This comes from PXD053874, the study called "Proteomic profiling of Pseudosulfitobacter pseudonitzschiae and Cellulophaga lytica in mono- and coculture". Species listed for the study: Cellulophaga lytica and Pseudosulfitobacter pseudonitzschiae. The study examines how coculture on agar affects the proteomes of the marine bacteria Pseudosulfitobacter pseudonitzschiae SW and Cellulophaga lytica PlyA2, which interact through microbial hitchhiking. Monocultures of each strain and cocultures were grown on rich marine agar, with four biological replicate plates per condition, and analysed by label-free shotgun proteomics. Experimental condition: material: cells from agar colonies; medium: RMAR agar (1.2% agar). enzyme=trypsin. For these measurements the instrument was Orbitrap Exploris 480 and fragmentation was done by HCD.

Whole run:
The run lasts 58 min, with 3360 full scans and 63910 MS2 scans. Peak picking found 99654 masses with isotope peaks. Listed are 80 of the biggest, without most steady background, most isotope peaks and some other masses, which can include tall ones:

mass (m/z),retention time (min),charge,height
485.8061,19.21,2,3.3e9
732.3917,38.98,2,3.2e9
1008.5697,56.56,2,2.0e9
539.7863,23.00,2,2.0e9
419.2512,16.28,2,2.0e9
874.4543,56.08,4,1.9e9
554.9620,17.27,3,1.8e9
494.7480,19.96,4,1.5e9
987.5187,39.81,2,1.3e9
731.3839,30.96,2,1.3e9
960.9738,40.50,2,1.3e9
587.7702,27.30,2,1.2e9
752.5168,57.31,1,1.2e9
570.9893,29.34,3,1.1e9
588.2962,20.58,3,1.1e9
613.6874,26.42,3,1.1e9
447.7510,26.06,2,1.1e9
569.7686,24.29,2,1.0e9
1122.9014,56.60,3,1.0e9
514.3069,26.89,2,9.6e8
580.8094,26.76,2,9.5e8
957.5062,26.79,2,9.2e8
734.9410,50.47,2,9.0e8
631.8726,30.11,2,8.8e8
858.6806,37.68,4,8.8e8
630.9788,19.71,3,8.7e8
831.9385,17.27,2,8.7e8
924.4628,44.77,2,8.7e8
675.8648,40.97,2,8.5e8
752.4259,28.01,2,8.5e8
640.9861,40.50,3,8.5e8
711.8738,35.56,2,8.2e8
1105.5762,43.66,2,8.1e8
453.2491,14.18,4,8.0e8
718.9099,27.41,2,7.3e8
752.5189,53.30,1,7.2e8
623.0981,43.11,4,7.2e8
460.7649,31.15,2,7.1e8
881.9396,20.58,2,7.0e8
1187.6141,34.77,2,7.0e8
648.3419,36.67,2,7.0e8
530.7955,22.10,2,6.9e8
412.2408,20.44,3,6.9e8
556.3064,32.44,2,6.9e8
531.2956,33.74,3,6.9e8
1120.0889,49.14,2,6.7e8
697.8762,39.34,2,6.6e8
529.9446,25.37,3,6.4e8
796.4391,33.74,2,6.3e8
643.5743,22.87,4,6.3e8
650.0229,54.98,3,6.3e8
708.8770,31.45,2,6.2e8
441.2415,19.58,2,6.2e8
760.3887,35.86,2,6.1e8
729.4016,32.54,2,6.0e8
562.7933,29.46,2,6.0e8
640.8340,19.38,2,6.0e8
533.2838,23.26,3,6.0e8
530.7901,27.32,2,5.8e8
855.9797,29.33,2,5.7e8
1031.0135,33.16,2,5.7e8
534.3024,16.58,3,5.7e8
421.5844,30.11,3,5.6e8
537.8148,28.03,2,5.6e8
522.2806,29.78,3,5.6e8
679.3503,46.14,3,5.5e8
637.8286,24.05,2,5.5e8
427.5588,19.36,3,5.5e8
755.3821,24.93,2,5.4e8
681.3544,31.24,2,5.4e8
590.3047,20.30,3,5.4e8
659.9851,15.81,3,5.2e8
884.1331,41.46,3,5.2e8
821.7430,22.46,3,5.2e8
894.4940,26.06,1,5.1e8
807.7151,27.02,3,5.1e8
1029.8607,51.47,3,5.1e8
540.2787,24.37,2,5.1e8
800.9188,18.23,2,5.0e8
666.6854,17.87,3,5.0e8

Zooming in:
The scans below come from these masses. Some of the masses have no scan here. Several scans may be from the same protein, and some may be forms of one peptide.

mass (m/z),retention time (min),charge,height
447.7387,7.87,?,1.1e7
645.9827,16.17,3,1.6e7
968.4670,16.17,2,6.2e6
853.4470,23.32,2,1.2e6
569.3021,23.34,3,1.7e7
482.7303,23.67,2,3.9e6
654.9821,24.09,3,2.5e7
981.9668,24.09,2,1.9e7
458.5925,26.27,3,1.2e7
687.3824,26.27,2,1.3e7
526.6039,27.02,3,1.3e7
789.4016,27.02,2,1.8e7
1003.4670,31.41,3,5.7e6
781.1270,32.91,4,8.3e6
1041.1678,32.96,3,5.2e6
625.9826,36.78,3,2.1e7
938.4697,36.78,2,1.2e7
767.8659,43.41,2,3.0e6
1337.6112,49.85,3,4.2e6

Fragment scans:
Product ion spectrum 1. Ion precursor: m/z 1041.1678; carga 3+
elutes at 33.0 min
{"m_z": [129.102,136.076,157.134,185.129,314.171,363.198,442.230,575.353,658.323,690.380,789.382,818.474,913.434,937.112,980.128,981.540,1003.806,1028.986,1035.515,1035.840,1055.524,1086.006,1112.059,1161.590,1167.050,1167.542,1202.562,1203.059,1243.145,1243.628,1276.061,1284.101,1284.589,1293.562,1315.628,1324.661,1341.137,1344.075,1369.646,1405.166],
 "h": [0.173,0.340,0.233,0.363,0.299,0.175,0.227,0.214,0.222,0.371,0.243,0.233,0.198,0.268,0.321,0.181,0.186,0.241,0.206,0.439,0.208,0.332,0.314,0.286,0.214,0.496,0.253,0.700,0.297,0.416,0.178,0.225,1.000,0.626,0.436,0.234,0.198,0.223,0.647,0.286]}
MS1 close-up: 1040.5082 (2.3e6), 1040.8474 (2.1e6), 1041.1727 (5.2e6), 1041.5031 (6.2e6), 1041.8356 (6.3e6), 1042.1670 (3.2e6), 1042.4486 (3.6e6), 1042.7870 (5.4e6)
Interpreted peaks: 363.198 y3 +STR | 575.353 y5 +VI | 690.380 y6 +D | 818.474 y7 +K | 981.540 y8 +Y | 1167.050 y19^2 | 1202.562 y20^2 +A | 1284.101 y21^2 +Y | 185.129 b2 +LA | 314.171 b3 +E | 442.230 b5 +AG | 157.134 a2 | 136.076 immonium Y | 1167.542 y19^2 M+1 | 1203.059 y20^2 M+1
Proposed sequence: LAEAGLYAYNHNLDTSEDYYKDVISTR
Posterior probability: 90%

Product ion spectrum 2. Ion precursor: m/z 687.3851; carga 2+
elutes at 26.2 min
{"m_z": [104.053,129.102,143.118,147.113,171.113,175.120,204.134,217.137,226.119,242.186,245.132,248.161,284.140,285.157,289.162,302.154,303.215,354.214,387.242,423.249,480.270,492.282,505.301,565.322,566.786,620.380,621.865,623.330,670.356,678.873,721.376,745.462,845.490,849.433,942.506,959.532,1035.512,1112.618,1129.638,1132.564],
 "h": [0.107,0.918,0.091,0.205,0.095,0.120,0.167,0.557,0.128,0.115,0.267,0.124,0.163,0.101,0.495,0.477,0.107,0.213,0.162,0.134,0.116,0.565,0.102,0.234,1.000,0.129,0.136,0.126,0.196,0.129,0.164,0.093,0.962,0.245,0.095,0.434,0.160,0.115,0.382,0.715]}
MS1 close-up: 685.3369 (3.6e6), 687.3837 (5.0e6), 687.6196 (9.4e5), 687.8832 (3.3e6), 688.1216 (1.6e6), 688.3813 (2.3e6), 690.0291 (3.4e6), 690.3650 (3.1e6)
Interpreted peaks: 147.113 y1 +K | 248.161 y2 +T | 492.282 y4 +PF | 620.380 y5 +K | 845.490 y7 +PQ | 423.249 y7^2 | 959.532 y8 +N | 480.270 y8^2 | 1129.638 y10 +GL | 565.322 y10^2 | 621.865 y11^2 +L | 245.132 b2 +ML | 302.154 b3 +G | 129.102 y1-H2O | 942.506 y8-NH3 | 1112.618 y10-NH3 | 284.140 b3-H2O | 217.137 a2 | 678.873 prec-NH3^2 | 143.118 internal-LG-CO | 171.113 internal-LG | 226.119 internal-PQ | 285.157 internal-GLN | 354.214 internal-PQK | 104.053 immonium M
Proposed sequence: MLGLNPQKPFTK
Posterior probability: 99%

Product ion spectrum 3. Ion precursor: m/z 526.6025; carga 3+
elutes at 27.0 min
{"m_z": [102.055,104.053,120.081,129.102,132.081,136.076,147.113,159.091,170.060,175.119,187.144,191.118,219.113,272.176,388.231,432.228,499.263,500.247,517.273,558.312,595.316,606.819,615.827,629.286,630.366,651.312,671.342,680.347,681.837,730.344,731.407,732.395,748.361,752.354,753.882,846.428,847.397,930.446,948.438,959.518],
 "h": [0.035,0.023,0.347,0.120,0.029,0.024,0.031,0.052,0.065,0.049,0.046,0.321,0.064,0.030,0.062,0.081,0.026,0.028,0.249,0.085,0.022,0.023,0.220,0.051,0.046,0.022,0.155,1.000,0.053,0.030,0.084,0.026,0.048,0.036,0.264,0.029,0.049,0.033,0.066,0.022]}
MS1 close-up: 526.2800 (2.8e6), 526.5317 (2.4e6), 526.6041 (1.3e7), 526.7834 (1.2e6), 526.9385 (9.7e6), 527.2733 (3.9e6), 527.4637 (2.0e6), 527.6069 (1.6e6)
Interpreted peaks: 175.119 y1 +R | 388.231 y3 +NV | 517.273 y4 +E | 731.407 y6 +TI | 846.428 y7 +D | 959.518 y8 +L | 558.312 y9^2 +R | 615.827 y10^2 +D | 680.347 y11^2 +E | 753.882 y12^2 +F | 219.113 b2 +AF | 847.397 b7 | 948.438 b8 +T | 499.263 y4-H2O | 500.247 y4-NH3 | 606.819 y10-H2O^2 | 671.342 y11-H2O^2 | 191.118 a2 | 102.055 immonium E | 120.081 immonium F
Proposed sequence: AFEDRLDTIENVR
Posterior probability: 99%

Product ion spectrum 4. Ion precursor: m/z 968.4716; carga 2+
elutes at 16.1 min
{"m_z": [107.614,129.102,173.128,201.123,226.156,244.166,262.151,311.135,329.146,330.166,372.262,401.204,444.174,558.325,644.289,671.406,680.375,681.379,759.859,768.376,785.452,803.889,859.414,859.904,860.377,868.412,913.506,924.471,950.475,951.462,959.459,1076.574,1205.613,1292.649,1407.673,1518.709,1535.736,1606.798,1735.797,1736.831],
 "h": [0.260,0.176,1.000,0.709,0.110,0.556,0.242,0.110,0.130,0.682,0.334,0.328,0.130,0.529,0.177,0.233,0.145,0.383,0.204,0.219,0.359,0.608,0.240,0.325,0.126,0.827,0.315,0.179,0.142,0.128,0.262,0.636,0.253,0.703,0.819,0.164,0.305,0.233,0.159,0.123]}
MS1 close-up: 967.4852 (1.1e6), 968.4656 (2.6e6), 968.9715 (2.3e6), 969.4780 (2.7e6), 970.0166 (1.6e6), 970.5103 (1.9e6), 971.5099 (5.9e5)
Interpreted peaks: 244.166 y2 +PK | 372.262 y3 +K | 558.325 y5 +GE | 671.406 y6 +L | 785.452 y7 +N | 913.506 y8 +Q | 1076.574 y9 +Y | 1205.613 y10 +E | 1292.649 y11 +S | 1407.673 y12 +D | 1535.736 y13 +Q | 768.376 y13^2 | 803.889 y14^2 +A | 868.412 y15^2 +E | 201.123 b2 +TV | 330.166 b3 +E | 401.204 b4 +A | 644.289 b6 +QD | 129.102 y1-H2O | 226.156 y2-H2O | 1518.709 y13-NH3 | 759.859 y13-NH3^2 | 859.904 y15-NH3^2 | 173.128 a2 | 959.459 prec-H2O^2 | 311.135 internal-EAQ-H2O | 329.146 internal-EAQ | 444.174 internal-EAQD
Proposed sequence: TVEAQDSEYQNLGEKPK
Posterior probability: 99%

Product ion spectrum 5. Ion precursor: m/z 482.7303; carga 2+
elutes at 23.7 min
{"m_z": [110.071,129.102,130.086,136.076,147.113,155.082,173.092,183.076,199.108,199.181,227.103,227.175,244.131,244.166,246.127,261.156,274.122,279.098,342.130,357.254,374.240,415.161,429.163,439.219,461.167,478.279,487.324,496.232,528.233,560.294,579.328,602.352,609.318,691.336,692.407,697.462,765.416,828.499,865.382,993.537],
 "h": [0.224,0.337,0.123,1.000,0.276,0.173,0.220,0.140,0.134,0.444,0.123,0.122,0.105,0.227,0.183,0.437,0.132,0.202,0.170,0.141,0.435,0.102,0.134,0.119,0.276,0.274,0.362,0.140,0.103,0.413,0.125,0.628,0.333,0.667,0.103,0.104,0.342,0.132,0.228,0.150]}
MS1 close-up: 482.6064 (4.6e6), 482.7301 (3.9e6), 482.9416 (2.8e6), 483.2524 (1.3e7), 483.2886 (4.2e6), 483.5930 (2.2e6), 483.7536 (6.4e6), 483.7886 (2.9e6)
Interpreted peaks: 560.294 y5 | 691.336 y6 +M | 865.382 y7 +C[+71.0371] | 274.122 b2 +VC[+71.0371] | 246.127 a2
Proposed sequence: VC[+71.0371]MGAAWR
Posterior probability: 90%
Looks chimeric with: LIPEDSVLTPHPK [z=3] - 147.113 y1 | 227.175 b2 | 244.166 y2 | 478.279 y4 | 579.328 y5 | 692.407 y6 | 993.537 y9

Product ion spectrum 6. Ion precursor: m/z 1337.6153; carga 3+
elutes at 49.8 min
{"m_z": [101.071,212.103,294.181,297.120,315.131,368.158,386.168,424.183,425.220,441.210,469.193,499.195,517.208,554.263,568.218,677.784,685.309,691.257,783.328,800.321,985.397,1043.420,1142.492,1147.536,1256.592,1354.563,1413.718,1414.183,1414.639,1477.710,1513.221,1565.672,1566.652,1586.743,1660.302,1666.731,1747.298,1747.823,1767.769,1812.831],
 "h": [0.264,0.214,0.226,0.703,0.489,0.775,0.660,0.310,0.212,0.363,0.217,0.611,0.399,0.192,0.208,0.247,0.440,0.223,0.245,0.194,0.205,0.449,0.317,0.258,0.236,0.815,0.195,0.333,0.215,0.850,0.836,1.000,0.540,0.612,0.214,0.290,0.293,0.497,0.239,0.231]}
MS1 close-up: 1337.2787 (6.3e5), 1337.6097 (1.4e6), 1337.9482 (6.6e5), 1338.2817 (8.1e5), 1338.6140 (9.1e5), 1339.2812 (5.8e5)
Interpreted peaks: 294.181 y2 +FK | 425.220 y3 +M | 554.263 y4 +E | 685.309 y5 +M | 800.321 y6 +D | 1043.420 y8 +NE | 1142.492 y9 +V | 1354.563 y11 +PD | 677.784 y11^2 | 1565.672 y13 +PN | 783.328 y13^2 | 1666.731 y14 +T | 1767.769 y15 +T | 1147.536 y20^2 | 1256.592 y22^2 +FA | 1477.710 y27^2 | 1513.221 y28^2 +A | 1586.743 y29^2 +F | 1660.302 y30^2 +F | 1747.298 y31^2 +C[+71.0371] | 1812.831 y32^2 +M | 315.131 b3 +EGQ | 386.168 b4 +A | 517.208 b5 +M | 691.257 b6 +C[+71.0371] | 985.397 b8 +FF | 297.120 b3-H2O | 368.158 b4-H2O | 499.195 b5-H2O | 212.103 internal-PN | 424.183 internal-PNPD | 469.193 internal-C[+71.0371]FF | 101.071 immonium Q
Proposed sequence: EGQAMC[+71.0371]FFAGANSIFAGDKLLTTPNPDVNEDMEMFK at M+1
Posterior probability: 90%

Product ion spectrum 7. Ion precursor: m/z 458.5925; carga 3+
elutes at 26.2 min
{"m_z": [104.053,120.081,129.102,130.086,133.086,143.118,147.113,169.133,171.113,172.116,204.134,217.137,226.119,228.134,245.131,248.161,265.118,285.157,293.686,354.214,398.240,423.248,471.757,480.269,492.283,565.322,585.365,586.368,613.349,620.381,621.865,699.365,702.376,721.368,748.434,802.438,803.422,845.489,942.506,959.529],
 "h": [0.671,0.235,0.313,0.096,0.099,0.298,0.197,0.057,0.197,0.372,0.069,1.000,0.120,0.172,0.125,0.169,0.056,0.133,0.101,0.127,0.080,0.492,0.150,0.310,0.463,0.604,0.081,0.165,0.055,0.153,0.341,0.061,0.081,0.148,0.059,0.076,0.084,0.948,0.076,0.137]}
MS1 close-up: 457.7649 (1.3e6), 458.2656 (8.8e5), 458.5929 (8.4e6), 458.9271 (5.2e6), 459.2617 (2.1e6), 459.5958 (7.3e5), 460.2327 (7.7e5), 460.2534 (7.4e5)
Same neutral mass as scan 2, in a different charge state and at about the same time. The peaks in common include scan 2's y4, y5, y7, y7^2, y8, y8^2, y10^2 and y11^2.
Interpreted peaks: 147.113 y1 +K | 248.161 y2 +T | 492.283 y4 +PF | 620.381 y5 +K | 748.434 y6 +Q | 845.489 y7 +P | 423.248 y7^2 | 959.529 y8 +N | 480.269 y8^2 | 565.322 y10^2 +GL | 621.865 y11^2 +L | 245.131 b2 +ML | 129.102 y1-H2O | 130.086 y1-NH3 | 942.506 y8-NH3 | 471.757 y8-NH3^2 | 613.349 y11-NH3^2 | 217.137 a2 | 143.118 internal-LG-CO | 171.113 internal-LG | 226.119 internal-PQ | 228.134 internal-LN | 285.157 internal-GLN | 354.214 internal-PQK | 398.240 internal-LGLN | 104.053 immonium M | 120.081 immonium F
Proposed sequence: MLGLNPQKPFTK
Posterior probability: 99%

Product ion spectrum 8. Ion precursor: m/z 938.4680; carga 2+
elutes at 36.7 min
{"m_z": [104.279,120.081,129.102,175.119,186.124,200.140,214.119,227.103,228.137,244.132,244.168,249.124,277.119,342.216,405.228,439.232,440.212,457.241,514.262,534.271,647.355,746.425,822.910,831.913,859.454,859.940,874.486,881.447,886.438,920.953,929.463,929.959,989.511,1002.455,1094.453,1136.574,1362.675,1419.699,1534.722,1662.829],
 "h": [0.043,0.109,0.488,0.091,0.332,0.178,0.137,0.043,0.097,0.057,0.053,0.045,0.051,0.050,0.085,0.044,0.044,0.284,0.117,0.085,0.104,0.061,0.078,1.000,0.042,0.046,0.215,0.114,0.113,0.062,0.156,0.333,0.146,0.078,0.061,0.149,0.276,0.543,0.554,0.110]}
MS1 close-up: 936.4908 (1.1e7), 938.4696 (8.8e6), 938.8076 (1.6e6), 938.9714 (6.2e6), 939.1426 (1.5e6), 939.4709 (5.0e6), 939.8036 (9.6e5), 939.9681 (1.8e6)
Interpreted peaks: 175.119 y1 +R | 405.228 y3 +MV | 534.271 y4 +E | 647.355 y5 +L | 746.425 y6 +V | 874.486 y7 +Q | 989.511 y8 +D | 1136.574 y9 +F | 1362.675 y11 +PE | 1419.699 y12 +G | 1534.722 y13 +D | 1662.829 y14 +K | 831.913 y14^2 | 881.447 y15^2 +V | 214.119 b2 +NV | 342.216 b3 +K | 457.241 b4 +D | 514.262 b5 +G | 1002.455 b9 | 822.910 y14-H2O^2 | 439.232 b4-H2O | 440.212 b4-NH3 | 186.124 a2 | 929.463 prec-H2O^2 | 929.959 prec-NH3^2 | 200.140 internal-QV-CO | 227.103 internal-PE | 228.137 internal-QV | 244.132 internal-KD | 249.124 internal-EF-CO | 277.119 internal-EF | 120.081 immonium F
Proposed sequence: NVKDGPEFDQVLEMVR
Posterior probability: 99%

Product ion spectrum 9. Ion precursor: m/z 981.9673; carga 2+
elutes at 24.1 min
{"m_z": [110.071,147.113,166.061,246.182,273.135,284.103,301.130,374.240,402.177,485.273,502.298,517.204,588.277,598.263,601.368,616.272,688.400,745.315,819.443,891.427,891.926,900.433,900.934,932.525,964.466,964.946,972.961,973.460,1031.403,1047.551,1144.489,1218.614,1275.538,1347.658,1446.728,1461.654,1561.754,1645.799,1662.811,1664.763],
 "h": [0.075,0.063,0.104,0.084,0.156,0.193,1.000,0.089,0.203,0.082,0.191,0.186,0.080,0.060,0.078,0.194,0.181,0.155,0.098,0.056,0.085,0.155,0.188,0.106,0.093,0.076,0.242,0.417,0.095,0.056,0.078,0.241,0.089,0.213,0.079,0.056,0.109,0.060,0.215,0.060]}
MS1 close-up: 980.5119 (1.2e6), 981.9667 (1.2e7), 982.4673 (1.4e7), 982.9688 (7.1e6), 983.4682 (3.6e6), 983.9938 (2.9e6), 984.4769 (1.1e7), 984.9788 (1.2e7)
Interpreted peaks: 147.113 y1 +K | 246.182 y2 +V | 374.240 y3 +Q | 502.298 y4 +Q | 601.368 y5 +V | 688.400 y6 +S | 819.443 y7 +M | 932.525 y8 +L | 1047.551 y9 +D | 1218.614 y11 +GN | 1347.658 y12 +E | 1446.728 y13 +V | 1561.754 y14 +D | 1662.811 y15 +T | 900.433 y16^2 +H | 301.130 b2 +YH | 402.177 b3 +T | 517.204 b4 +D | 616.272 b5 +V | 745.315 b6 +E | 1031.403 b9 +GND | 1144.489 b10 +L | 1275.538 b11 +M | 485.273 y4-NH3 | 891.427 y16-H2O^2 | 891.926 y16-NH3^2 | 598.263 b5-H2O | 273.135 a2 | 588.277 a5 | 972.961 prec-H2O^2 | 973.460 prec-NH3^2 | 110.071 immonium H | 900.934 y16^2 M+1
Proposed sequence: YHTDVEGNDLMSVQQVK
Posterior probability: 99%

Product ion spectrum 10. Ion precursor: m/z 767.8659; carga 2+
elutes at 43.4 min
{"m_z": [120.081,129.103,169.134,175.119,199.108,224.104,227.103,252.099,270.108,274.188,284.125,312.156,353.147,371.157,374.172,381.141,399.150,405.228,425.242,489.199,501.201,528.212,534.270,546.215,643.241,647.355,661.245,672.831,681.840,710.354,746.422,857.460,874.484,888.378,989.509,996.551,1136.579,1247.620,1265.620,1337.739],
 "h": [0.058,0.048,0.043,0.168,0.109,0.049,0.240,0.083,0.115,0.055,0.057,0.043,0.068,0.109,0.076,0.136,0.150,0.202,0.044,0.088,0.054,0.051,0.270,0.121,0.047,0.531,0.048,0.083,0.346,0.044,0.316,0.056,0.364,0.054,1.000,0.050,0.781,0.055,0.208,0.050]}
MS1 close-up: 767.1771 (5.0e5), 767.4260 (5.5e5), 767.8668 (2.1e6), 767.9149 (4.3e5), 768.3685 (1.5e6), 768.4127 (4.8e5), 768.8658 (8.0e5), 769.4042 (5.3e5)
Compared with scan 8, this peptide measures about 341.20 Da lighter. The peaks in common include scan 8's y1, y3, y4, y5, y6, y7, y8 and y9. Shifted by that mass: that scan's b9 to 661.245 (b6 here).
Interpreted peaks: 175.119 y1 +R | 274.188 y2 +V | 405.228 y3 +M | 534.270 y4 +E | 647.355 y5 +L | 746.422 y6 +V | 874.484 y7 +Q | 989.509 y8 +D | 1136.579 y9 +F | 1265.620 y10 +E | 681.840 y11^2 +P | 710.354 y12^2 +G | 270.108 b3 +DGP | 399.150 b4 +E | 546.215 b5 +F | 661.245 b6 +D | 888.378 b8 +QV | 857.460 y7-NH3 | 1247.620 y10-H2O | 672.831 y11-H2O^2 | 252.099 b3-H2O | 381.141 b4-H2O | 528.212 b5-H2O | 643.241 b6-H2O | 371.157 a4 | 199.108 internal-PE-CO | 227.103 internal-PE | 284.125 internal-GPE | 374.172 internal-PEF | 489.199 internal-PEFD | 120.081 immonium F
Proposed sequence: DGPEFDQVLEMVR
Posterior probability: 99%

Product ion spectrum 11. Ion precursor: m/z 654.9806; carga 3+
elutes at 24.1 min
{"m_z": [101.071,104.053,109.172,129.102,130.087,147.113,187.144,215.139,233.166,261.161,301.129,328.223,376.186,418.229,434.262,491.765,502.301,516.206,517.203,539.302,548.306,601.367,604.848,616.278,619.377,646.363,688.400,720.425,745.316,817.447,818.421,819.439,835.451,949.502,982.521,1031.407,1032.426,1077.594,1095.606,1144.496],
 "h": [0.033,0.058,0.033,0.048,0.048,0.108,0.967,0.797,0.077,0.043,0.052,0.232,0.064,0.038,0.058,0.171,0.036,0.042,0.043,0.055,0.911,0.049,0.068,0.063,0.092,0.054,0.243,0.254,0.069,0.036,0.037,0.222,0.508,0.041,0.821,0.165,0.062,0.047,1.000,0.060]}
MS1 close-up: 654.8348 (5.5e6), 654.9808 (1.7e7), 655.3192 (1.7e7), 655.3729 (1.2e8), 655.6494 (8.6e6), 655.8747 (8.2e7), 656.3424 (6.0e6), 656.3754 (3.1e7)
Same neutral mass as scan 9, at another charge and at about the same time. Recurring here: that scan's b6, b9, b10, y1, y4, y5, y6 and y7.
Interpreted peaks: 147.113 y1 +K | 502.301 y4 +QQV | 601.367 y5 +V | 688.400 y6 +S | 819.439 y7 +M | 301.129 b2 +YH | 517.203 b4 +TD | 616.278 b5 +V | 745.316 b6 +E | 1031.407 b9 +GND | 516.206 b9^2 | 1144.496 b10 +L | 129.102 y1-H2O | 130.087 y1-NH3 | 101.071 immonium Q | 104.053 immonium M
Proposed sequence: YHTDVEGNDLMSVQQVK
Posterior probability: 99%
Looks chimeric with: TILFDTGKSSIK [z=2] - 215.139 b2 | 328.223 b3 | 434.262 y4 | 619.377 y6 | 720.425 y7 | 835.451 y8 | 982.521 y9 | 1095.606 y10

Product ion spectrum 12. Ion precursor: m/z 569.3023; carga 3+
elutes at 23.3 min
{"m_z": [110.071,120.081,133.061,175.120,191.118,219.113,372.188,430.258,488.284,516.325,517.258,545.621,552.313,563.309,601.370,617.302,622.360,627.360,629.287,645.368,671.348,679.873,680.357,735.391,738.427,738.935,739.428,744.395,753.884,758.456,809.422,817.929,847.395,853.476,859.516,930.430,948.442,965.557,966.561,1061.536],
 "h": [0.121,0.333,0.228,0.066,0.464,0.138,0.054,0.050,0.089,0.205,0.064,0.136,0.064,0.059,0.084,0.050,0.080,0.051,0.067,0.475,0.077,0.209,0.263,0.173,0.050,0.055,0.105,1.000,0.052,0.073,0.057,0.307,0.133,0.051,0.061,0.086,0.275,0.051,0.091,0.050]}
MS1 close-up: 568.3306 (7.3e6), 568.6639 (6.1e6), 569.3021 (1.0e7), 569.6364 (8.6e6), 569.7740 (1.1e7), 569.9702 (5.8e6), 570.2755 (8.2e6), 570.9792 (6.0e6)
Against scan 3, this peptide measures about 128.10 Da heavier. The peaks in common include that scan's b2, b7 and b8. Shifted by that mass, divided by the ion's charge: scan 3's y3 to 516.325 (y4 here), y4 to 645.368 (y5 here), y9^2 to 622.360 (y10^2 here), y10^2 to 679.873 (y11^2 here), y11^2 to 744.395 (y12^2 here).
Interpreted peaks: 516.325 y4 | 645.368 y5 +E | 758.456 y6 +I | 430.258 y7^2 +T | 622.360 y10^2 +RLD | 679.873 y11^2 +D | 744.395 y12^2 +E | 817.929 y13^2 +F | 545.621 y13^3 | 219.113 b2 +AF | 847.395 b7 | 948.442 b8 +T | 1061.536 b9 +I | 627.360 y5-H2O | 735.391 y12-H2O^2 | 809.422 y13-NH3^2 | 930.430 b8-H2O | 191.118 a2 | 120.081 immonium F
Proposed sequence: AFEDRLDTIENVRK
Posterior probability: 99%
Looks chimeric with: NLVRPSQGIHLVVDR [z=3] - 175.120 y1 | 488.284 y4 | 601.370 y5 | 738.427 y6 | 965.557 b9

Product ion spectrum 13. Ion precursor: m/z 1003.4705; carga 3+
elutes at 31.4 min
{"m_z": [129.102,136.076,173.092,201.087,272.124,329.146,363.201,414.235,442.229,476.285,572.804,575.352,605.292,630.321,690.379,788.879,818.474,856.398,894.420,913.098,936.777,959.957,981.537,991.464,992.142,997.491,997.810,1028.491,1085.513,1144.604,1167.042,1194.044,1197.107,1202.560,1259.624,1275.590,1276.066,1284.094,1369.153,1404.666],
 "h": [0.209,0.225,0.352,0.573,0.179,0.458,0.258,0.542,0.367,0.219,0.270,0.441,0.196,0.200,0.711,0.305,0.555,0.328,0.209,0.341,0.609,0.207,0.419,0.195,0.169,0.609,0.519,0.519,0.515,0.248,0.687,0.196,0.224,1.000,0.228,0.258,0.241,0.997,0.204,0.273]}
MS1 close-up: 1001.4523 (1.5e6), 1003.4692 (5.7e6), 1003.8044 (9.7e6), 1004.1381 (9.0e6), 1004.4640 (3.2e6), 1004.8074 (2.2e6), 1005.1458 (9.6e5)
Compared with scan 1, the neutral mass is about 113.09 Da lighter. Recurring here: that scan's y3, y5, y6, y7, y8, y19^2, y20^2 and y21^2. Shifted by that mass: scan 1's b5 to 329.146 (b4 here).
Interpreted peaks: 363.201 y3 +STR | 476.285 y4 +I | 575.352 y5 +V | 690.379 y6 +D | 818.474 y7 +K | 981.537 y8 +Y | 1144.604 y9 +Y | 572.804 y9^2 | 1259.624 y10 +D | 630.321 y10^2 | 788.879 y13^2 +TSE | 959.957 y16^2 +NLD | 1028.491 y17^2 +H | 1085.513 y18^2 +N | 1167.042 y19^2 +Y | 1202.560 y20^2 +A | 1284.094 y21^2 +Y | 1369.153 y23^2 +GL | 913.098 y23^3 | 1404.666 y24^2 +A | 936.777 y24^3 | 201.087 b2 +AE | 272.124 b3 +A | 329.146 b4 +G | 442.229 b5 +L | 605.292 b6 +Y | 894.420 y15-NH3^2 | 1194.044 y20-NH3^2 | 1275.590 y21-NH3^2 | 173.092 a2 | 414.235 a5 | 136.076 immonium Y
Proposed sequence: AEAGLYAYNHNLDTSEDYYKDVISTR
Posterior probability: 99%

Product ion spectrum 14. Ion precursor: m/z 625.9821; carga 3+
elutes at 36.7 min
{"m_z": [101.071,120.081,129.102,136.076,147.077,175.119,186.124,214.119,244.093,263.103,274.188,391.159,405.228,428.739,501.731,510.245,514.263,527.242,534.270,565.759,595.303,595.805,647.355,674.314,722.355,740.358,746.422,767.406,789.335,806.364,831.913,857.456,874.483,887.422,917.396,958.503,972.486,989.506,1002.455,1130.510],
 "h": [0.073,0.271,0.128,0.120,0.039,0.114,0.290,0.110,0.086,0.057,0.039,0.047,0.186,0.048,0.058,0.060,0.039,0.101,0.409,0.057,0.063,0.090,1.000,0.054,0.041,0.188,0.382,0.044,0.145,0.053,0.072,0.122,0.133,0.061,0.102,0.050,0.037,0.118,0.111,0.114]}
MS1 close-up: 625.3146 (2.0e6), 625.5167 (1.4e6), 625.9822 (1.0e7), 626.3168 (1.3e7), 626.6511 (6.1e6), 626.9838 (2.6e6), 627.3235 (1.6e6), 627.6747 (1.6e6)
Same neutral mass as scan 8, in a different charge state and at about the same time. Shared peaks include scan 8's y1, y3, y4, y5, y6, y7, y8 and y14^2.
Interpreted peaks: 175.119 y1 +R | 274.188 y2 +V | 405.228 y3 +M | 534.270 y4 +E | 647.355 y5 +L | 746.422 y6 +V | 874.483 y7 +Q | 989.506 y8 +D | 831.913 y14^2 | 214.119 b2 +NV | 514.263 b5 +KDG | 740.358 b7 +PE | 887.422 b8 +F | 1002.455 b9 +D | 501.731 b9^2 | 1130.510 b10 +Q | 565.759 b10^2 | 857.456 y7-NH3 | 428.739 y7-H2O^2 | 972.486 y8-NH3 | 186.124 a2 | 244.093 internal-DQ | 263.103 internal-FD | 391.159 internal-FDQ | 101.071 immonium Q | 120.081 immonium F
Proposed sequence: NVKDGPEFDQVLEMVR
Posterior probability: 99%

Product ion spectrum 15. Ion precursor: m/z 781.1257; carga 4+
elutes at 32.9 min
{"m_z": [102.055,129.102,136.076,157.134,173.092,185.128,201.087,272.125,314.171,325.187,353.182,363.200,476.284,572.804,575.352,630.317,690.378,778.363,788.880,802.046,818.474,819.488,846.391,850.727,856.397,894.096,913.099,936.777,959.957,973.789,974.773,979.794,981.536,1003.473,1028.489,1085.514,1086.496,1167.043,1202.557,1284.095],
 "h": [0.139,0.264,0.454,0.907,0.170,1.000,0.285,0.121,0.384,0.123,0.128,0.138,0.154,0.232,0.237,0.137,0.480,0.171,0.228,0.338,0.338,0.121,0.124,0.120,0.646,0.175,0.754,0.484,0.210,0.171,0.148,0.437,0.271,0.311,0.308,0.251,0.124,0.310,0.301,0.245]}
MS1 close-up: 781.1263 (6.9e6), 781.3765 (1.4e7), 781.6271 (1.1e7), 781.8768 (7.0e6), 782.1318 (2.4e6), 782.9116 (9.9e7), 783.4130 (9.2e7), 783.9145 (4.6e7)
Same neutral mass as scan 1, in a different charge state and at about the same time. Recurring here: that scan's y3, y5, y6, y7, y8, y19^2, y20^2 and y21^2.
Interpreted peaks: 363.200 y3 +STR | 476.284 y4 +I | 575.352 y5 +V | 690.378 y6 +D | 818.474 y7 +K | 981.536 y8 +Y | 572.804 y9^2 +Y | 630.317 y10^2 +D | 788.880 y13^2 +TSE | 846.391 y14^2 +D | 959.957 y16^2 +NL | 1028.489 y17^2 +H | 1085.514 y18^2 +N | 1167.043 y19^2 +Y | 778.363 y19^3 | 1202.557 y20^2 +A | 802.046 y20^3 | 1284.095 y21^2 +Y | 856.397 y21^3 | 894.096 y22^3 +L | 913.099 y23^3 +G | 936.777 y24^3 +A | 979.794 y25^3 +E | 1003.473 y26^3 +A | 185.128 b2 +LA | 314.171 b3 +E | 157.134 a2 | 173.092 internal-AE-CO | 201.087 internal-AE | 272.125 internal-AEA | 102.055 immonium E | 136.076 immonium Y
Proposed sequence: LAEAGLYAYNHNLDTSEDYYKDVISTR
Posterior probability: 99%

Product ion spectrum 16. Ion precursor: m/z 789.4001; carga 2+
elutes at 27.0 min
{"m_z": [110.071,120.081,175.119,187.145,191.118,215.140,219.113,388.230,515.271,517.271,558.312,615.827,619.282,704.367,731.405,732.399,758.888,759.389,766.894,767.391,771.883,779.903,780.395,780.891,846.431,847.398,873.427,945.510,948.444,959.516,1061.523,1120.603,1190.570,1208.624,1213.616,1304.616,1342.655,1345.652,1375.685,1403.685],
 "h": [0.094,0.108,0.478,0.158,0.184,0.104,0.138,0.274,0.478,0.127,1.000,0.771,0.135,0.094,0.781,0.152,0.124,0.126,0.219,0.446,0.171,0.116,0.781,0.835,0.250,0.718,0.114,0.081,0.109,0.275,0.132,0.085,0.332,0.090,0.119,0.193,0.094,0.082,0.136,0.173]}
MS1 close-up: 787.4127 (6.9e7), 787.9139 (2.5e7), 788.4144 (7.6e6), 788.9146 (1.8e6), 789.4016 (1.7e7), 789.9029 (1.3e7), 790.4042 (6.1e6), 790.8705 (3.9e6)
The same neutral mass as scan 3, at another charge and at about the same time. Recurring here: scan 3's y1, y3, y4, y6, y7, y8, y9^2 and y10^2.
Interpreted peaks: 175.119 y1 +R | 388.230 y3 +NV | 517.271 y4 +E | 731.405 y6 +TI | 846.431 y7 +D | 959.516 y8 +L | 558.312 y9^2 +R | 615.827 y10^2 +D | 219.113 b2 +AF | 619.282 b5 +EDR | 847.398 b7 +LD | 948.444 b8 +T | 1061.523 b9 +I | 1190.570 b10 +E | 1304.616 b11 +N | 1403.685 b12 +V | 1213.616 y10-NH3 | 1342.655 y11-NH3 | 191.118 a2 | 1375.685 a12 | 780.395 prec-H2O^2 | 780.891 prec-NH3^2 | 187.145 internal-TI-CO | 215.140 internal-TI | 120.081 immonium F
Proposed sequence: AFEDRLDTIENVR
Posterior probability: 99%

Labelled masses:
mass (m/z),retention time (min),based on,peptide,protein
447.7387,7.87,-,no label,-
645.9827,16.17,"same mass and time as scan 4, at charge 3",TVEAQDSEYQNLGEKPK,bioB
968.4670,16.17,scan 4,TVEAQDSEYQNLGEKPK,bioB
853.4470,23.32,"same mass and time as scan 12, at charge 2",AFEDRLDTIENVRK,bioB
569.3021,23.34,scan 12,AFEDRLDTIENVRK,bioB
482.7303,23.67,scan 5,VC[+71.0371]MGAAWR,bioB
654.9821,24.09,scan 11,YHTDVEGNDLMSVQQVK,bioB
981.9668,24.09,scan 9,YHTDVEGNDLMSVQQVK,bioB
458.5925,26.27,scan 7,MLGLNPQKPFTK,bioB
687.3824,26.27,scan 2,MLGLNPQKPFTK,bioB
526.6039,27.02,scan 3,AFEDRLDTIENVR,bioB
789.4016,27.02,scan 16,AFEDRLDTIENVR,bioB
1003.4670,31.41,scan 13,AEAGLYAYNHNLDTSEDYYKDVISTR,bioB
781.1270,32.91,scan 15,LAEAGLYAYNHNLDTSEDYYKDVISTR,bioB
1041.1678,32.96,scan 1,LAEAGLYAYNHNLDTSEDYYKDVISTR,bioB
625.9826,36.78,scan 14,NVKDGPEFDQVLEMVR,bioB
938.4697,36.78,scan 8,NVKDGPEFDQVLEMVR,bioB
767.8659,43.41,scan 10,DGPEFDQVLEMVR,bioB
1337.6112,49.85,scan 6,EGQAMC[+71.0371]FFAGANSIFAGDKLLTTPNPDVNEDMEMFK at M+1,bioB

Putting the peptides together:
- Scans 1, 2, 3, 4, 5, 6, 7, 8, 9, 10, 11, 12, 13, 14, 15 and 16: 11 peptides of Biotin synthase (bioB, F0REQ6). These scans cover residues 67-83, 97-120, 144-184, 273-320 and 326-342 of its 364 residues.